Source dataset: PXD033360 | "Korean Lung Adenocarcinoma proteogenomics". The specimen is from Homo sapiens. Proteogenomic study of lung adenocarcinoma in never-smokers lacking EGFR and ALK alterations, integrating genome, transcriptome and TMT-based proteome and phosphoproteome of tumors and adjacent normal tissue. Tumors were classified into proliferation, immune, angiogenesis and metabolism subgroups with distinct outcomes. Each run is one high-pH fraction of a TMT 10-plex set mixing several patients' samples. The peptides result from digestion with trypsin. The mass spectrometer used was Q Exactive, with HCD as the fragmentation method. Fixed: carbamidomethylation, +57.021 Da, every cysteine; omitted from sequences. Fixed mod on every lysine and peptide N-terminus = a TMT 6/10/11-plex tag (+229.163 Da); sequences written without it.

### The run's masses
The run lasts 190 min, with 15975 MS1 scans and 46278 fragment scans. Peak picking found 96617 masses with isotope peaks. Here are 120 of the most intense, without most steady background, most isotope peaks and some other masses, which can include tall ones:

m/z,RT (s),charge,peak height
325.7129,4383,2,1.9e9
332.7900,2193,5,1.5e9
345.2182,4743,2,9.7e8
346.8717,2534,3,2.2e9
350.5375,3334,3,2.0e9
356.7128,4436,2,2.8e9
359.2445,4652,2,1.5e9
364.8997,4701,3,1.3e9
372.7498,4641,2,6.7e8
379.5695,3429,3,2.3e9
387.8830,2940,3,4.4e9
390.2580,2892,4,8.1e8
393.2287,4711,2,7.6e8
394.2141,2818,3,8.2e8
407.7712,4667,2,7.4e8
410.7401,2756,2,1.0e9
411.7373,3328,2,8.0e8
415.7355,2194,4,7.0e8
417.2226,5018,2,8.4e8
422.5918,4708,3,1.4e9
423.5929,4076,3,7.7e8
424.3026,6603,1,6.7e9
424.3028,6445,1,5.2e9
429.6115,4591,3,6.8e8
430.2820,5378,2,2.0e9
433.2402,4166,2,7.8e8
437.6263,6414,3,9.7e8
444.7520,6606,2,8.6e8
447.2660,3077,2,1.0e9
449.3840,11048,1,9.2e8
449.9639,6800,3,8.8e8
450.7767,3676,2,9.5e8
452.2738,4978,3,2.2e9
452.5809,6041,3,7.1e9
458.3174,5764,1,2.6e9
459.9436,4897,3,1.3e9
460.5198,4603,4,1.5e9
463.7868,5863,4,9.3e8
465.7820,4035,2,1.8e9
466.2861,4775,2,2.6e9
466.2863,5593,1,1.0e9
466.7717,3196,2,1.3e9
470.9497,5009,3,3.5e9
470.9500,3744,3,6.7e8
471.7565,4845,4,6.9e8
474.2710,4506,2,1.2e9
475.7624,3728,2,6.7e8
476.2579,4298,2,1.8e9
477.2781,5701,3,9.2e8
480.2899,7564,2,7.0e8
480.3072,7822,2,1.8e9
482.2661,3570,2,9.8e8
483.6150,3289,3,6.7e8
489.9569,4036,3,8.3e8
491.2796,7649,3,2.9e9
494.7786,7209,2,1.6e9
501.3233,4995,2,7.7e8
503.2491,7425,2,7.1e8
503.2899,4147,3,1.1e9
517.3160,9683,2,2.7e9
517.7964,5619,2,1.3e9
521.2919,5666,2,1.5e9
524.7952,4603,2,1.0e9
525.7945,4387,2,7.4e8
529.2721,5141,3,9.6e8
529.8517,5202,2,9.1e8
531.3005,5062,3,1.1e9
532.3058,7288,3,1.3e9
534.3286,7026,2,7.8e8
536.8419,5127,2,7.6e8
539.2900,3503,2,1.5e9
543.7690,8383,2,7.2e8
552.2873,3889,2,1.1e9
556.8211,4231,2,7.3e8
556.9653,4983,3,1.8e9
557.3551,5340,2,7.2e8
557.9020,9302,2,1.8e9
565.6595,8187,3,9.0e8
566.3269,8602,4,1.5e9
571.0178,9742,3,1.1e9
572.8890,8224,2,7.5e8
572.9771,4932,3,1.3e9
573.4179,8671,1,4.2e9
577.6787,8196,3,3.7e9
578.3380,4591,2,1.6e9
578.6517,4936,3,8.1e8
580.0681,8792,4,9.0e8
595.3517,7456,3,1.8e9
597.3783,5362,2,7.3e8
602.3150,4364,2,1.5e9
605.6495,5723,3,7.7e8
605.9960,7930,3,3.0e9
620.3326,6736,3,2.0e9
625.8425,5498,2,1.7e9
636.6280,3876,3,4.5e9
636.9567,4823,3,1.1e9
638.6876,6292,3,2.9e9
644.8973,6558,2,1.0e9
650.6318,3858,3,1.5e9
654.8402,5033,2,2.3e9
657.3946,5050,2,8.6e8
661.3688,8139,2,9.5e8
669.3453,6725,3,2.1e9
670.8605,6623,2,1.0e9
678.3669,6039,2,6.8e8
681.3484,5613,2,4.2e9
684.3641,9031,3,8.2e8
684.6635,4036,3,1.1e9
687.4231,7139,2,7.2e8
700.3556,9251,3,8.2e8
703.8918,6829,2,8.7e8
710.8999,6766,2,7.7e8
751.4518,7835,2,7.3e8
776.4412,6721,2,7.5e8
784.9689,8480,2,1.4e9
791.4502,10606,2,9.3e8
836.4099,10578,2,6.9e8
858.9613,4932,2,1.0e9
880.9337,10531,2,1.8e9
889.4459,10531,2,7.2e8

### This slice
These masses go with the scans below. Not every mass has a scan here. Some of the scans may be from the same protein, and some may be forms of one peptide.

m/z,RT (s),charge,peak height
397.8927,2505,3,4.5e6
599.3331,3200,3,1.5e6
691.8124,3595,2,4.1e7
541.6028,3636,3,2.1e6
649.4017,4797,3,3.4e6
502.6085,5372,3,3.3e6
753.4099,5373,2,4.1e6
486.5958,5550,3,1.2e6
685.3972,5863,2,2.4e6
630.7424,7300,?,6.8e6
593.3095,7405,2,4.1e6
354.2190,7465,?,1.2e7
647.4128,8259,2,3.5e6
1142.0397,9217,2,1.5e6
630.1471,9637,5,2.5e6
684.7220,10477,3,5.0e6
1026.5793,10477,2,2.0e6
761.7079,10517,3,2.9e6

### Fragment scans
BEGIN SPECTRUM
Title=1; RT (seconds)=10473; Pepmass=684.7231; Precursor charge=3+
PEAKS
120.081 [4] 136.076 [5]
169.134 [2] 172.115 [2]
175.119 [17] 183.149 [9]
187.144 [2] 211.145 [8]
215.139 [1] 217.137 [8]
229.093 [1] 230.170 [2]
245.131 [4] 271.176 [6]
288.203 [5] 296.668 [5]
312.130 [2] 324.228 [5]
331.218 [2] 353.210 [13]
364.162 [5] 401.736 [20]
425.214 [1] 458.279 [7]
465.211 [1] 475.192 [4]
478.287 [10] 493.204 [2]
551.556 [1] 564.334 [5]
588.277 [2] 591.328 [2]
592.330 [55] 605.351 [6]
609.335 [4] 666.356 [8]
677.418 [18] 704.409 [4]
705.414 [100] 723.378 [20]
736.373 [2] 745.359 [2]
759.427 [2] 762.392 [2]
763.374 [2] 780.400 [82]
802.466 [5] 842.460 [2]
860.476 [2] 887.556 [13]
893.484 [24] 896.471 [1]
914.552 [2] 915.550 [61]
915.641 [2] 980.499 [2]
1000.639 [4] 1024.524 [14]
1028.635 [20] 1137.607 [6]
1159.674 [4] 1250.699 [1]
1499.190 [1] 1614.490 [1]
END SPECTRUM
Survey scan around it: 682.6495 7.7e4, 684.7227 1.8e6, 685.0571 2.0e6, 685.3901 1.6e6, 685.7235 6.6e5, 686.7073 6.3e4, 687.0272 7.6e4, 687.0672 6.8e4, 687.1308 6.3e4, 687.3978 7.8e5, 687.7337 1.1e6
Sequence: TFNLPLLMLGGGGYTIR
Est. probability: 99%
Marked peaks: y_1+ (175.119); y_2+ (288.203); y_5+ (609.335); y_6+ (666.356); y_7+ (723.378); y_8+ (780.400); y_9+ (893.484); y_10+ (1024.524); y_11+ (1137.607); y_12+ (1250.699); b_1+ (331.218); b_2+ (478.287); b_3+ (592.330); b_4+ (705.414); b_5+ (802.466); b_6+ (915.550); b_7+ (1028.635); b_8+ (1159.674); y_2-NH3+ (271.176); y_5-H2O+ (591.328); y_8-H2O+ (762.392); y_8-NH3+ (763.374); a_3+ (564.334); a_4+ (677.418); a_6+ (887.556); a_7+ (1000.639); int. LP-CO (183.149); int. TI-CO (187.144); int. LP (211.145); int. TI (215.139); int. LM-CO (217.137); int. GGGG (229.093); int. LM (245.131); int. LPL (324.228); imm F (120.081); imm Y (136.076); whole tag (230.170)

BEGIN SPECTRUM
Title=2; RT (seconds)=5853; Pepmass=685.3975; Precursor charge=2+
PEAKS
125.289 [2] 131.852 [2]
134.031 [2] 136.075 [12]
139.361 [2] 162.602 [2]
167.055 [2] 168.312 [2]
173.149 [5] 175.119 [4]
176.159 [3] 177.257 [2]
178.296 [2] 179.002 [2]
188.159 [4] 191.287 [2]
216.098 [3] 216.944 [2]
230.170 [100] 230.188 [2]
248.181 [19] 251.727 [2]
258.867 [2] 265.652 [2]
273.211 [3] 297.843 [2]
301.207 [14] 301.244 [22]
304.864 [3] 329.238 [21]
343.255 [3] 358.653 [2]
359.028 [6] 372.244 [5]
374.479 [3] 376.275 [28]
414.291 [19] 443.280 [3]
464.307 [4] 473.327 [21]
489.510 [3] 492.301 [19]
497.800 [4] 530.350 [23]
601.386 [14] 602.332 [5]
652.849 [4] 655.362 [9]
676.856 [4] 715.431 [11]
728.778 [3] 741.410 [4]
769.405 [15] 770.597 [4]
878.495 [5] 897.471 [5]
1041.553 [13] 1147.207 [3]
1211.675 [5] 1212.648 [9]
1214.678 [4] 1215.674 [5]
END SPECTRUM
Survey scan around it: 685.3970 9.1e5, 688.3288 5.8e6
Sequence: VYYNAGPK
Est. probability: 99%
Marked peaks: y_1+ (376.275); y_2+ (473.327); y_3+ (530.350); y_4+ (601.386); y_5+ (715.431); y_6+ (878.495); y_7+ (1041.553); b_1+ (329.238); b_2+ (492.301); b_3+ (655.362); b_4+ (769.405); b_6+ (897.471); a_1+ (301.244); a_2+ (464.307); a_4+ (741.410); imm Y (136.075); whole tag (230.170)

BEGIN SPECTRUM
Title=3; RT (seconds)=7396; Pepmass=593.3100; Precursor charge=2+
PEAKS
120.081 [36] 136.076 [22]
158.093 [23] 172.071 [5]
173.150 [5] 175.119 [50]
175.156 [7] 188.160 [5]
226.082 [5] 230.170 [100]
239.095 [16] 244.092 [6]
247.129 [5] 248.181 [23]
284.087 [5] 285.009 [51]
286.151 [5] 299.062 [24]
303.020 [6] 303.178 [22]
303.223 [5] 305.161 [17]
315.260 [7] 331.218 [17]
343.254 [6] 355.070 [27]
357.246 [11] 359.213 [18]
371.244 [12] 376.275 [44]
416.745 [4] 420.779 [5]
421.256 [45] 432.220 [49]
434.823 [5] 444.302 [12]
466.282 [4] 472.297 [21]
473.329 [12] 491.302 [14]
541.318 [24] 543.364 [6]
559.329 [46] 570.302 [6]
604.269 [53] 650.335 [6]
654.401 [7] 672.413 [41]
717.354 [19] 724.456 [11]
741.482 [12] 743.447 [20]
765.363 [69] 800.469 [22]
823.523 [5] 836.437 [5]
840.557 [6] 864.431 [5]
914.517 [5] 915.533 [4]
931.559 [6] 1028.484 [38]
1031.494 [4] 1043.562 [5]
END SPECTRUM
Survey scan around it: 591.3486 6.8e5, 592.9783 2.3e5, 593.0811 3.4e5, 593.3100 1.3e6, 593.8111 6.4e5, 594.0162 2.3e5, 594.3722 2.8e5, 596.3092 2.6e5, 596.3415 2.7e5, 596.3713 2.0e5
Sequence: TFDGDVFR
Est. probability: 95%
Marked peaks: y_1+ (175.119); y_3+ (421.256); b_1+ (331.218); b_4+ (650.335); b_5+ (765.363); b_6+ (864.431); y_1-NH3+ (158.093); y_2-NH3+ (305.161); a_1+ (303.223); a_6+ (836.437); imm F (120.081); whole tag (230.170)

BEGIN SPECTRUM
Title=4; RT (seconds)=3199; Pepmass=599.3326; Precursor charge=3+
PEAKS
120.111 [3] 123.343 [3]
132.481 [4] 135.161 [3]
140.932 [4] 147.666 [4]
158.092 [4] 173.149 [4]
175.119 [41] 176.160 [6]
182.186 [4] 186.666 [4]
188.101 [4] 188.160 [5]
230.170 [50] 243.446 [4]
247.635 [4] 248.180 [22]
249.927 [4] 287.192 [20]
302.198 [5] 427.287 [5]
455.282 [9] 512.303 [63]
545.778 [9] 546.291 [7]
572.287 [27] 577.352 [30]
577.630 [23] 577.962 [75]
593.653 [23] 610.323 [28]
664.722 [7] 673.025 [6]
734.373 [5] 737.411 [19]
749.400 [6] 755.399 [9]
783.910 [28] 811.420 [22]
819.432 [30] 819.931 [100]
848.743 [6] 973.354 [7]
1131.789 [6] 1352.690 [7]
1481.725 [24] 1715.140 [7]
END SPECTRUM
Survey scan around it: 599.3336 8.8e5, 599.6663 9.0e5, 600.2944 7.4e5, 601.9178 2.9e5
Sequence: not identified

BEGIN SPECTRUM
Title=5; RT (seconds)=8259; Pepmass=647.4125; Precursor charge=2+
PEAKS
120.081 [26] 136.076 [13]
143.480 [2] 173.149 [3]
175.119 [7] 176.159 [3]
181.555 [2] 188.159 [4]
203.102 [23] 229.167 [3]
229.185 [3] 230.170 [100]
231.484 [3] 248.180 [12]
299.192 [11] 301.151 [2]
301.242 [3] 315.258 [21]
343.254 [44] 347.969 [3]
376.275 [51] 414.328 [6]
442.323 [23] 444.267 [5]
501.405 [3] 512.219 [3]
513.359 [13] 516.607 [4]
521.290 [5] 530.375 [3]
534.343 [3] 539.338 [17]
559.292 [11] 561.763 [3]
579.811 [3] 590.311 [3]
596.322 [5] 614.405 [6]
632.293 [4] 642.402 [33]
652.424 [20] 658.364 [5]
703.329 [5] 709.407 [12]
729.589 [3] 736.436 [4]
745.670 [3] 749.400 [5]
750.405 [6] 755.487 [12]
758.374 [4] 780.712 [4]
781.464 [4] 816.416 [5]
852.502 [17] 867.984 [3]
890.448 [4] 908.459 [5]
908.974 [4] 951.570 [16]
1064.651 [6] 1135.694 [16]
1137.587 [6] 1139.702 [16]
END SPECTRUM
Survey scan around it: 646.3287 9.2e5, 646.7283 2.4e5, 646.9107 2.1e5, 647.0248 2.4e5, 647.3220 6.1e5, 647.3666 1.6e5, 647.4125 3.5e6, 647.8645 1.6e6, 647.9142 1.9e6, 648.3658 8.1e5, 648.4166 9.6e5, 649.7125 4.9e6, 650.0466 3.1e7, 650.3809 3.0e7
Sequence: LVAQ[Deamidated]LYK
Est. probability: 99%
Marked peaks: y_1+ (376.275); y_2+ (539.338); y_3+ (652.424); y_4+ (781.464); y_5+ (852.502); y_6+ (951.570); b_1+ (343.254); b_2+ (442.323); b_3+ (513.359); b_4+ (642.402); b_5+ (755.487); a_1+ (315.258); a_2+ (414.328); a_4+ (614.405); imm Y (136.076); whole tag (230.170)

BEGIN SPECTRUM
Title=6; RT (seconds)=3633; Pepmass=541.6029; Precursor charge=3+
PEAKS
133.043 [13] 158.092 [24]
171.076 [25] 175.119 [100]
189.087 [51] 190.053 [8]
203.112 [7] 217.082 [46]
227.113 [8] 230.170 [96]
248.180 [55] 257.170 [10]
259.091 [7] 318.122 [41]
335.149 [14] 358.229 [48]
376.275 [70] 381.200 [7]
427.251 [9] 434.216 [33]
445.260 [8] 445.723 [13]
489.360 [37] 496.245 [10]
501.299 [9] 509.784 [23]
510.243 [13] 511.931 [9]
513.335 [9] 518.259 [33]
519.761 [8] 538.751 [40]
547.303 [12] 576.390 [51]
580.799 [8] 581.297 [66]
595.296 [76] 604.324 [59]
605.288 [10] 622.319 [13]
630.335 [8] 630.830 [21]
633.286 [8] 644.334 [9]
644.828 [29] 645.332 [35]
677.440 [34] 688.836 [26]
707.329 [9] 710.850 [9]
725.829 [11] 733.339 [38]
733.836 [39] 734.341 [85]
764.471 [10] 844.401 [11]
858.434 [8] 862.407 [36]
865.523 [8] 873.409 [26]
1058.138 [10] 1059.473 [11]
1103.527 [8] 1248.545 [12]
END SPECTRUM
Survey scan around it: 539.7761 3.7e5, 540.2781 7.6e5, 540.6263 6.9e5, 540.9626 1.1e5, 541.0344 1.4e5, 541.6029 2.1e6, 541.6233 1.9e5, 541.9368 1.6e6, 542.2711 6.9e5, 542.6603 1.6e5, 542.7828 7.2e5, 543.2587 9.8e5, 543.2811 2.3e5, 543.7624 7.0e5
Sequence: QCSREEGLVCR
Est. probability: 99%
Marked peaks: y_1+ (175.119); y_2+ (335.149); y_3+ (434.216); y_4+ (547.303); y_5+ (604.324); y_7+ (862.407); y_10++ (633.286); b_1+ (358.229); b_2+ (518.259); b_3+ (605.288); b_4++ (381.200); b_5++ (445.723); b_6++ (510.243); b_7++ (538.751); b_8++ (595.296); b_9++ (644.828); y_1-NH3+ (158.092); y_2-NH3+ (318.122); y_7-H2O+ (844.401); y_10-NH3+ (1248.545); b_5-NH3+ (873.409); b_7-NH3+ (1059.473); imm C(cam) (133.043); whole tag (230.170); b_9++ isotope (645.332)

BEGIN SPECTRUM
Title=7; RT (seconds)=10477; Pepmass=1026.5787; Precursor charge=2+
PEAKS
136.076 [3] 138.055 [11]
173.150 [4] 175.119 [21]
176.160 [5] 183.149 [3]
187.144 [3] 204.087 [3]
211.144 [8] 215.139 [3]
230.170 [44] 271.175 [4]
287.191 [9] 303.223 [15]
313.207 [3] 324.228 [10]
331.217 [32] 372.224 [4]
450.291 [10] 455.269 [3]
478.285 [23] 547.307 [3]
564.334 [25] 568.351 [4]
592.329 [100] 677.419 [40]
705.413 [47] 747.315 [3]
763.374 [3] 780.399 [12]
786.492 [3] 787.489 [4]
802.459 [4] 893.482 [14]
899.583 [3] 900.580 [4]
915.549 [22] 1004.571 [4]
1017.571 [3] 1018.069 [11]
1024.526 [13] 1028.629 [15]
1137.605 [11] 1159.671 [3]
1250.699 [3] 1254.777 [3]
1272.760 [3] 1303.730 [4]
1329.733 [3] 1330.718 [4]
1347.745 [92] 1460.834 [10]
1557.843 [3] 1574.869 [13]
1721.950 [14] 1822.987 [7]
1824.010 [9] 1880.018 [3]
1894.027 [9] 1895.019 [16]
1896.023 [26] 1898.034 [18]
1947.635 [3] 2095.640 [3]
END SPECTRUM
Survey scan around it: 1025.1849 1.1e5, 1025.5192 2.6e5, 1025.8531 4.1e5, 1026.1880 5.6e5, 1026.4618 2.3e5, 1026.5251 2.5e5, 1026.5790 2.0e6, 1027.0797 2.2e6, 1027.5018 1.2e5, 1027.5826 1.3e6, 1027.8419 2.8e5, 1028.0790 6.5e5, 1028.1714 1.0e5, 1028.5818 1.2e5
Same neutral mass as scan 1, in a different charge state and at about the same time. The peaks in common include scan 1's b_7+, b_8+, y_1+, y_8+, y_9+, y_10+, y_11+ and y_12+.
Sequence: TFNLPLLMLGGGGYTIR
Est. probability: 99%
Marked peaks: y_1+ (175.119); y_8+ (780.399); y_9+ (893.482); y_10+ (1024.526); y_11+ (1137.605); y_12+ (1250.699); y_13+ (1347.745); y_14+ (1460.834); y_15+ (1574.869); y_16+ (1721.950); b_1+ (331.217); b_2+ (478.285); b_3+ (592.329); b_4+ (705.413); b_5+ (802.459); b_6+ (915.549); b_7+ (1028.629); b_8+ (1159.671); b_9+ (1272.760); y_2-NH3+ (271.175); y_3-NH3+ (372.224); y_8-NH3+ (763.374); y_13-H2O+ (1329.733); y_13-NH3+ (1330.718); y_15-NH3+ (1557.843); a_1+ (303.223); a_2+ (450.291); a_3+ (564.334); a_4+ (677.419); precursor-H2O++ (1017.571); precursor-NH3++ (1018.069); int. LP-CO (183.149); int. TI-CO (187.144); int. LP (211.144); int. TI (215.139); int. LPL (324.228); int. PLLM (455.269); int. PLLML (568.351); imm Y (136.076); whole tag (230.170)

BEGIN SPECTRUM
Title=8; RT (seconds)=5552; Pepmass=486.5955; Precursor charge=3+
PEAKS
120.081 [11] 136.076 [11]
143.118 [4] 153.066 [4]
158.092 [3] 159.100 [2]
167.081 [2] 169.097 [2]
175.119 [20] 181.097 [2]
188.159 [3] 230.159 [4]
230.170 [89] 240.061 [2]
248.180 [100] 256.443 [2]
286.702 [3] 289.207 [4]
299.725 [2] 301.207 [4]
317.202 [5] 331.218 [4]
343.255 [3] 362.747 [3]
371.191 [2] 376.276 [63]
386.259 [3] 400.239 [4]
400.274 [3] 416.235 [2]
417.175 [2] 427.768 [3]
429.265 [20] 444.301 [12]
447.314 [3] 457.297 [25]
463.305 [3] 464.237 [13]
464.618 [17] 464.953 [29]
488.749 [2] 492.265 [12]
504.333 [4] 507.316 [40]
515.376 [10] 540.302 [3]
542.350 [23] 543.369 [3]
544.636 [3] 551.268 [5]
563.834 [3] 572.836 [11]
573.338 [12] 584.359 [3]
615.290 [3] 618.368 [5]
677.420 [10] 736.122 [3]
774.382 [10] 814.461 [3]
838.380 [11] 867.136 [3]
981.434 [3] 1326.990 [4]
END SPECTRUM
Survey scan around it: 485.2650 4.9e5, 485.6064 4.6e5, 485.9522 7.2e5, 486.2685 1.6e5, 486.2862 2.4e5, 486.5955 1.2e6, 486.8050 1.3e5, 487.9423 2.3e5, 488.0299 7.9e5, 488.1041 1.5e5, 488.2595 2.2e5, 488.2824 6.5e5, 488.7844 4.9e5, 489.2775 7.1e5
Sequence: SM[Oxidation]STEGLMK
Est. probability: 90%
Marked peaks: y_1+ (376.276); y_2+ (507.316); y_4+ (677.420); b_1+ (317.202); b_2+ (464.237); b_3+ (551.268); b_6+ (838.380); b_2-CH4SO+ (400.239); b_6-CH4SO+ (774.382); a_1+ (289.207); whole tag (230.170)

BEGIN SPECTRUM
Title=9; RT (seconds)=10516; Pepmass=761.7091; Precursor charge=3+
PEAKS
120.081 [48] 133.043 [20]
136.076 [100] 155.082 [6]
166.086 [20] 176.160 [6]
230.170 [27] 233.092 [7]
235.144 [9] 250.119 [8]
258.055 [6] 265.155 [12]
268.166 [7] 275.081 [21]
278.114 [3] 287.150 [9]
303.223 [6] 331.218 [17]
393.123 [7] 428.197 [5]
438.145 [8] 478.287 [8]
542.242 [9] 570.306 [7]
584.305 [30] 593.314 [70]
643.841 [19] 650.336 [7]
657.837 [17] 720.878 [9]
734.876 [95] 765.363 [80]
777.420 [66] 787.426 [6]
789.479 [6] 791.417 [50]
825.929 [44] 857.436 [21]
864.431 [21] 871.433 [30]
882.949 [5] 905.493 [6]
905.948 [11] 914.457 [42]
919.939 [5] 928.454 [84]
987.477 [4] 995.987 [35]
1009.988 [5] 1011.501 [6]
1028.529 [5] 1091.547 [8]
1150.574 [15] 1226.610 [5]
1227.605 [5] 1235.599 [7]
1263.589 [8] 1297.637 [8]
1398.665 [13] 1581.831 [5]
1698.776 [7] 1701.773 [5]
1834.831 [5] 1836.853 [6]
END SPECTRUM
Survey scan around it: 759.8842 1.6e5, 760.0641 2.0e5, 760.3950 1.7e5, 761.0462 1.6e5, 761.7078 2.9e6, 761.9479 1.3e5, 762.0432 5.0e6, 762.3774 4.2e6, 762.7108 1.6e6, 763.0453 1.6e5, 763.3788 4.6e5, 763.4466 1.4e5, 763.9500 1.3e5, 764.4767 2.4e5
Compared with scan 3, this peptide measures about 1097.50 Da heavier. Recurring here: that scan's b_1+, b_4+, b_5+ and b_6+.
Sequence: TFDGDVFRFPGLCNYVF
Est. probability: 99%
Marked peaks: y_1+ (166.086); y_2+ (265.155); b_1+ (331.218); b_2+ (478.287); b_3+ (593.314); b_4+ (650.336); b_5+ (765.363); b_6+ (864.431); b_7+ (1011.501); b_8++ (584.305); b_9++ (657.837); b_11++ (734.876); b_12+ (1581.831); b_12++ (791.417); b_13++ (871.433); b_14++ (928.454); b_15++ (1009.988); b_8-NH3+ (1150.574); b_9-NH3+ (1297.637); b_14-NH3++ (919.939); a_1+ (303.223); int. PG (155.082); int. NY-CO (250.119); int. PGL (268.166); int. CN (275.081); int. NY (278.114); int. PGLC (428.197); int. CNY (438.145); int. PGLCN (542.242); imm F (120.081); imm C(cam) (133.043); imm Y (136.076); whole tag (230.170)

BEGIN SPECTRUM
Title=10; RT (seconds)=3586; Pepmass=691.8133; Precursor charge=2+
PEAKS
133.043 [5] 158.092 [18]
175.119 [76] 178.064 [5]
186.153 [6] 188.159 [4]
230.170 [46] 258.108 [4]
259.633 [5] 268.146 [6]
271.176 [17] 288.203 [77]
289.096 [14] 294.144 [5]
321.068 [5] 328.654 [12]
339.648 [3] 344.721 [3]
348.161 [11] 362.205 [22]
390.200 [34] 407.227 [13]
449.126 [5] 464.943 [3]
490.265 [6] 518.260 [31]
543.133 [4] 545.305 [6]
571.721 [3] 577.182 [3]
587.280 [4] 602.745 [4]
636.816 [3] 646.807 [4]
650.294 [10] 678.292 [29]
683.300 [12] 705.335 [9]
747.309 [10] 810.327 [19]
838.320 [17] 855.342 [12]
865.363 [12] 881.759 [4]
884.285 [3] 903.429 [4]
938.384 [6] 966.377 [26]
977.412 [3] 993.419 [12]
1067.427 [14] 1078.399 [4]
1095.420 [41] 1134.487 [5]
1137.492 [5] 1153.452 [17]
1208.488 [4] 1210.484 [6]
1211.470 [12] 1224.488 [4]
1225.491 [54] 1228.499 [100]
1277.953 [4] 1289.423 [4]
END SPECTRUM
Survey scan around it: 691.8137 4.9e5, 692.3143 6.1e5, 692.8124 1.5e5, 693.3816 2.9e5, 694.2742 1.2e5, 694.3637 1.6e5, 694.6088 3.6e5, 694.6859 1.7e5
Sequence: CQCCQELR
Est. probability: 99%
Marked peaks: y_1+ (175.119); y_2+ (288.203); y_4+ (545.305); y_5+ (705.335); y_6+ (865.363); y_7+ (993.419); b_1+ (390.200); b_2+ (518.260); b_3+ (678.292); b_4+ (838.320); b_5+ (966.377); b_6+ (1095.420); y_1-NH3+ (158.092); y_2-NH3+ (271.176); b_6-NH3+ (1078.399); a_1+ (362.205); a_2+ (490.265); a_3+ (650.294); a_4+ (810.327); a_5+ (938.384); a_6+ (1067.427); precursor-NH3++ (683.300); int. QE (258.108); int. QC (289.096); int. CC (321.068); int. QCC (449.126); int. QCCQ (577.182); imm C(cam) (133.043); whole tag (230.170)

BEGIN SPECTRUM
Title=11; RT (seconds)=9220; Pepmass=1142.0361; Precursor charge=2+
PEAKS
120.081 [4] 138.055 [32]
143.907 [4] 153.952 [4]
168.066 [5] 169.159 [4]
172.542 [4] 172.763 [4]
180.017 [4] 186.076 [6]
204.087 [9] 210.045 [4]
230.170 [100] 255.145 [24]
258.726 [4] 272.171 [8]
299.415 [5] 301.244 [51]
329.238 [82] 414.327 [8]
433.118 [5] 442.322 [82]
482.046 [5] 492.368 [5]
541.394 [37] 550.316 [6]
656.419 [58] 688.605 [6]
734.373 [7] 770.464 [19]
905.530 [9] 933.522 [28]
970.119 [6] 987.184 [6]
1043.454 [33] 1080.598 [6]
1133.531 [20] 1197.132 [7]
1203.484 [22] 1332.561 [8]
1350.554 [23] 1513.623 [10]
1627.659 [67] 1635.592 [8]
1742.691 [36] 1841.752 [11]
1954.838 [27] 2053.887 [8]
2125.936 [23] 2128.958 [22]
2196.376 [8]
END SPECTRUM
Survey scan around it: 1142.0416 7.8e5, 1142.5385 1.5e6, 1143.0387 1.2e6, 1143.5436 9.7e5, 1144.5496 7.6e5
Sequence: VLVDNYFCGAED[Dehydrated]GLSCPR
Est. probability: 50%
Competing matches: VLVDNYFCGAEDGLS[Dehydrated]CPR, 25%; VLVDNYFCGAE[Dehydrated]DGLSCPR, 10%
The doubt is over which residue is modified.
Marked peaks for the leading candidate: y_2+ (272.171); y_10+ (1043.454); y_11+ (1203.484); y_12+ (1350.554); y_13+ (1513.623); y_14+ (1627.659); y_15+ (1742.691); y_16+ (1841.752); y_17+ (1954.838); b_1+ (329.238); b_2+ (442.322); b_3+ (541.394); b_4+ (656.419); b_5+ (770.464); b_6+ (933.522); b_7+ (1080.598); y_2-NH3+ (255.145); a_1+ (301.244); a_2+ (414.327); a_6+ (905.530); precursor-NH3++ (1133.531); imm F (120.081); whole tag (230.170)

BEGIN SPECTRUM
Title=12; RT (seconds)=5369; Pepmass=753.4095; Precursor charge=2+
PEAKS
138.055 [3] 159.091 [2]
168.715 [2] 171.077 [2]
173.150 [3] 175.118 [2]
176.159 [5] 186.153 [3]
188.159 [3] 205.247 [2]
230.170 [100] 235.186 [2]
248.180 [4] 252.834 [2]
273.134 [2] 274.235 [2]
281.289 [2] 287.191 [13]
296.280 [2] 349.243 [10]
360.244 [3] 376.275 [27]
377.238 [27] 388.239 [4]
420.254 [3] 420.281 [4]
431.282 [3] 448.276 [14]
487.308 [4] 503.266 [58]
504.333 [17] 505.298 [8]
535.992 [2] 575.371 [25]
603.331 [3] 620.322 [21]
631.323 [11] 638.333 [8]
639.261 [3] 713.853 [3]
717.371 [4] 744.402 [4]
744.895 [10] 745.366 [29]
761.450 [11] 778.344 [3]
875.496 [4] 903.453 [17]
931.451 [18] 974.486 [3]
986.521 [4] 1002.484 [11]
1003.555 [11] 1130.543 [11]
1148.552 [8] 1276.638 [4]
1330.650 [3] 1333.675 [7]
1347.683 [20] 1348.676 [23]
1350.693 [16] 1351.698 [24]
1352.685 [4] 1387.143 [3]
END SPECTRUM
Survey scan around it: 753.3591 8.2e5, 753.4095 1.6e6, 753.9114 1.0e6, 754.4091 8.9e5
Sequence: GTDQNWAQK
Est. probability: 99%
Marked peaks: y_1+ (376.275); y_2+ (504.333); y_3+ (575.371); y_4+ (761.450); y_5+ (875.496); y_6+ (1003.555); b_1+ (287.191); b_2+ (388.239); b_3+ (503.266); b_4+ (631.323); b_5+ (745.366); b_6+ (931.451); b_7+ (1002.484); b_8+ (1130.543); y_2-NH3+ (487.308); y_6-NH3+ (986.521); a_2+ (360.244); a_4+ (603.331); a_5+ (717.371); a_6+ (903.453); a_7+ (974.486); precursor-H2O++ (744.402); precursor-NH3++ (744.895); imm W (159.091); whole tag (230.170)

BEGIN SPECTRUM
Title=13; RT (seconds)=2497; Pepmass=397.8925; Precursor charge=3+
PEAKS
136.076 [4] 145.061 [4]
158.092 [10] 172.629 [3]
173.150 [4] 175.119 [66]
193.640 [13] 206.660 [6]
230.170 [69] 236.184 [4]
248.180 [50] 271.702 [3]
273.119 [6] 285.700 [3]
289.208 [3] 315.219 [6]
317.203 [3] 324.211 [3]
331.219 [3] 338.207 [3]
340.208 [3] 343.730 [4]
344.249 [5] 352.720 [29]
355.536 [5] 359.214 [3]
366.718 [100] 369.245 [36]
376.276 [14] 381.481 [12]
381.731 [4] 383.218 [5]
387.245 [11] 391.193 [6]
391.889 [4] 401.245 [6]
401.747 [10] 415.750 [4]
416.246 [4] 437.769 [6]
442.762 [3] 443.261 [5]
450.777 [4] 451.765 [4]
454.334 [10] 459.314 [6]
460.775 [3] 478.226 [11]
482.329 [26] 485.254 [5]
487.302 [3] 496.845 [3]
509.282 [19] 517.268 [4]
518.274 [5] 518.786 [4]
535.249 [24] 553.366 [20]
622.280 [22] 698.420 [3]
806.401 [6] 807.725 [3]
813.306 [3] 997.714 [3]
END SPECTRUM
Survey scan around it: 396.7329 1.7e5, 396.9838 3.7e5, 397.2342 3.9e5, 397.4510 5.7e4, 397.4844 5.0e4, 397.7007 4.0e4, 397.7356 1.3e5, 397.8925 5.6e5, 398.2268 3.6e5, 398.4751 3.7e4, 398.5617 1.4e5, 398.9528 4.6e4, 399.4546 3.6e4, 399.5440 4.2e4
Sequence: RLASGSTDR
Est. probability: 99%
Marked peaks: y_1+ (175.119); y_3+ (391.193); y_4+ (478.226); y_5+ (535.249); y_6+ (622.280); y_8+ (806.401); b_1++ (193.640); b_3++ (285.700); b_6++ (401.245); b_7++ (451.765); b_8++ (509.282); y_1-NH3+ (158.092); y_2-NH3+ (273.119); b_2-NH3+ (482.329); b_3-NH3+ (553.366); b_7-H2O++ (442.762); precursor-H2O+++ (391.889); whole tag (230.170)

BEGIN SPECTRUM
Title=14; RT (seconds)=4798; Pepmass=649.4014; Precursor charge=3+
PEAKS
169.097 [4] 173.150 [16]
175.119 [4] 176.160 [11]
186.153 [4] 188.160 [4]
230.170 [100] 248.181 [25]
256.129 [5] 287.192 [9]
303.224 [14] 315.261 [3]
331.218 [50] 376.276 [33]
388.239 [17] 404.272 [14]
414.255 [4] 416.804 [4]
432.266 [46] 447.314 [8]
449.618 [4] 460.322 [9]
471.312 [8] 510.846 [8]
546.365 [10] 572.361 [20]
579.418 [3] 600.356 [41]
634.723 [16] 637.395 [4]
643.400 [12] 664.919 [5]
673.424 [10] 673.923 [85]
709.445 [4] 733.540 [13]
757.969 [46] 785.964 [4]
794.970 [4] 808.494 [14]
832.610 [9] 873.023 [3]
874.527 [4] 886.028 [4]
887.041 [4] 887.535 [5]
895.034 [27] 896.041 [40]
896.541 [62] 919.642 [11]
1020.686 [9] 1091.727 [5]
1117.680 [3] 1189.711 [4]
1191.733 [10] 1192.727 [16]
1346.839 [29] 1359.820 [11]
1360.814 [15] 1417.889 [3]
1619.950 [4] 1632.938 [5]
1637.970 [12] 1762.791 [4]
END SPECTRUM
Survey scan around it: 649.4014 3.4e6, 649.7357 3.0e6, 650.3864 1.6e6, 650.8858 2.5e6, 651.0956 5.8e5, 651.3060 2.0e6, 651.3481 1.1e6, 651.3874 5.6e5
Sequence: TTPAPGTATSVKK
Est. probability: 99%
Marked peaks: y_1+ (376.276); y_2+ (733.540); y_3+ (832.610); y_3++ (416.804); y_4+ (919.642); y_4++ (460.322); y_5+ (1020.686); y_5++ (510.846); y_6+ (1091.727); y_6++ (546.365); y_9+ (1346.839); y_9++ (673.923); y_10+ (1417.889); y_10++ (709.445); y_11++ (757.969); y_12++ (808.494); b_1+ (331.218); b_2+ (432.266); b_4+ (600.356); b_12++ (785.964); y_9-H2O++ (664.919); b_2-H2O+ (414.255); a_1+ (303.224); a_2+ (404.272); a_4+ (572.361); precursor-H2O+++ (643.400); int. PA (169.097); int. PGT (256.129); whole tag (230.170)

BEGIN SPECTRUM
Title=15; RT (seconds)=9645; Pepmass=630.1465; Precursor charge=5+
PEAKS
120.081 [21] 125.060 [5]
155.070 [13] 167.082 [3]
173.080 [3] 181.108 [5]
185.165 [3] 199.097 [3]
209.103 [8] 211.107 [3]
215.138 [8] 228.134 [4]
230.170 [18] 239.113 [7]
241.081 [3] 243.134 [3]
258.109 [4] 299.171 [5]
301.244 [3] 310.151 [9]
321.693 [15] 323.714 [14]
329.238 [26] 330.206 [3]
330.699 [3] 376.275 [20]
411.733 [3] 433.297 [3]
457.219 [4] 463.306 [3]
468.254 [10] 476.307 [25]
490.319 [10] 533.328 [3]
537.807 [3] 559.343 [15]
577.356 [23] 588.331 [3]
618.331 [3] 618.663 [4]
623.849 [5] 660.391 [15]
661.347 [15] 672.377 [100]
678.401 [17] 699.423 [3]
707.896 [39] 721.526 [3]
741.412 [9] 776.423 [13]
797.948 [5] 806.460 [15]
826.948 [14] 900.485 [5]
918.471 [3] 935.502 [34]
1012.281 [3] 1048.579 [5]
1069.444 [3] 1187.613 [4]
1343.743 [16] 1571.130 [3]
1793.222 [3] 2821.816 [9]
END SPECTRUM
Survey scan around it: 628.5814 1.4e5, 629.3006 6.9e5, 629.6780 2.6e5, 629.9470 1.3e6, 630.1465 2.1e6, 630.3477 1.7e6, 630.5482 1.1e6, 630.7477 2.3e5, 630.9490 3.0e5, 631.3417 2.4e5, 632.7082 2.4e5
Sequence: VFTTQELVQAFTHAPATLEADRGGK picked at isotope +1
Est. probability: 99%
Marked peaks: y_1+ (376.275); y_2+ (433.297); y_3+ (490.319); y_4++ (323.714); y_8++ (537.807); y_9++ (588.331); y_10++ (623.849); y_11+ (1343.743); y_11++ (672.377); y_12++ (707.896); y_13++ (776.423); y_14++ (826.948); y_15++ (900.485); b_1+ (329.238); b_2+ (476.307); b_3+ (577.356); b_4+ (678.401); b_5+ (806.460); b_6+ (935.502); b_7+ (1048.579); b_3-H2O+ (559.343); b_4-H2O+ (660.391); b_6-NH3+ (918.471); a_1+ (301.244); int. HA-CO (181.108); int. HA (209.103); int. TL (215.138); int. VQ (228.134); int. TH (239.113); int. EL (243.134); int. QE (258.109); int. VQA (299.171); int. THA (310.151); int. AFTH (457.219); imm F (120.081); whole tag (230.170)

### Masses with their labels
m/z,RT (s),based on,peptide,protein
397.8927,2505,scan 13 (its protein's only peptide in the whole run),RLASGSTDR,WDR12 (rests on one peptide)
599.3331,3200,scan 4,unassigned,-
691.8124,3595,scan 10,CQCCQELR,MUC5AC
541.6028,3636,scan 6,QCSREEGLVCR,MUC5AC
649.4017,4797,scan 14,TTPAPGTATSVKK,MUC5AC
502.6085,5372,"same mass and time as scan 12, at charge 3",GTDQNWAQK,MYO5B
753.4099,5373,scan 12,GTDQNWAQK,MYO5B
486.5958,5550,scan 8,SM[Oxidation]STEGLMK,CS
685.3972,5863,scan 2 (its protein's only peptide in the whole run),VYYNAGPK,SCO2 (rests on one peptide)
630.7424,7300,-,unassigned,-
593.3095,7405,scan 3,TFDGDVFR,MUC5AC (or a close relative)
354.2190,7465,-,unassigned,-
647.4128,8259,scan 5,LVAQ[Deamidated]LYK,CS
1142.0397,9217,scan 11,VLVDNYFCGAED[Dehydrated]GLSCPR (site uncertain),MUC5AC
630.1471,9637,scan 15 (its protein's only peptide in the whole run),VFTTQELVQAFTHAPATLEADRGGK picked at isotope +1,AHSA1 (rests on one peptide)
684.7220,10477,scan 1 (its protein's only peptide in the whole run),TFNLPLLMLGGGGYTIR,HDAC2 (rests on one peptide)
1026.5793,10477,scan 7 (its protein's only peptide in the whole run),TFNLPLLMLGGGGYTIR,HDAC2 (rests on one peptide)
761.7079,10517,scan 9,TFDGDVFRFPGLCNYVF,MUC5AC (or a close relative)

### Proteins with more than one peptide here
- Scans 3, 6, 9, 10, 11 and 14: 6 peptides of Mucin-5AC (MUC5AC, P98088). These scans cover residues 91-107, 1523-1535, 1810-1820, 4960-4977 and 5579-5586 of its 5654 residues. 2 of the peptides could also come from a close relative.
- Scans 5 and 8: 2 peptides of Citrate synthase, mitochondrial (CS, O75390). These scans cover residues 376-382 and 451-459 of its 466 residues.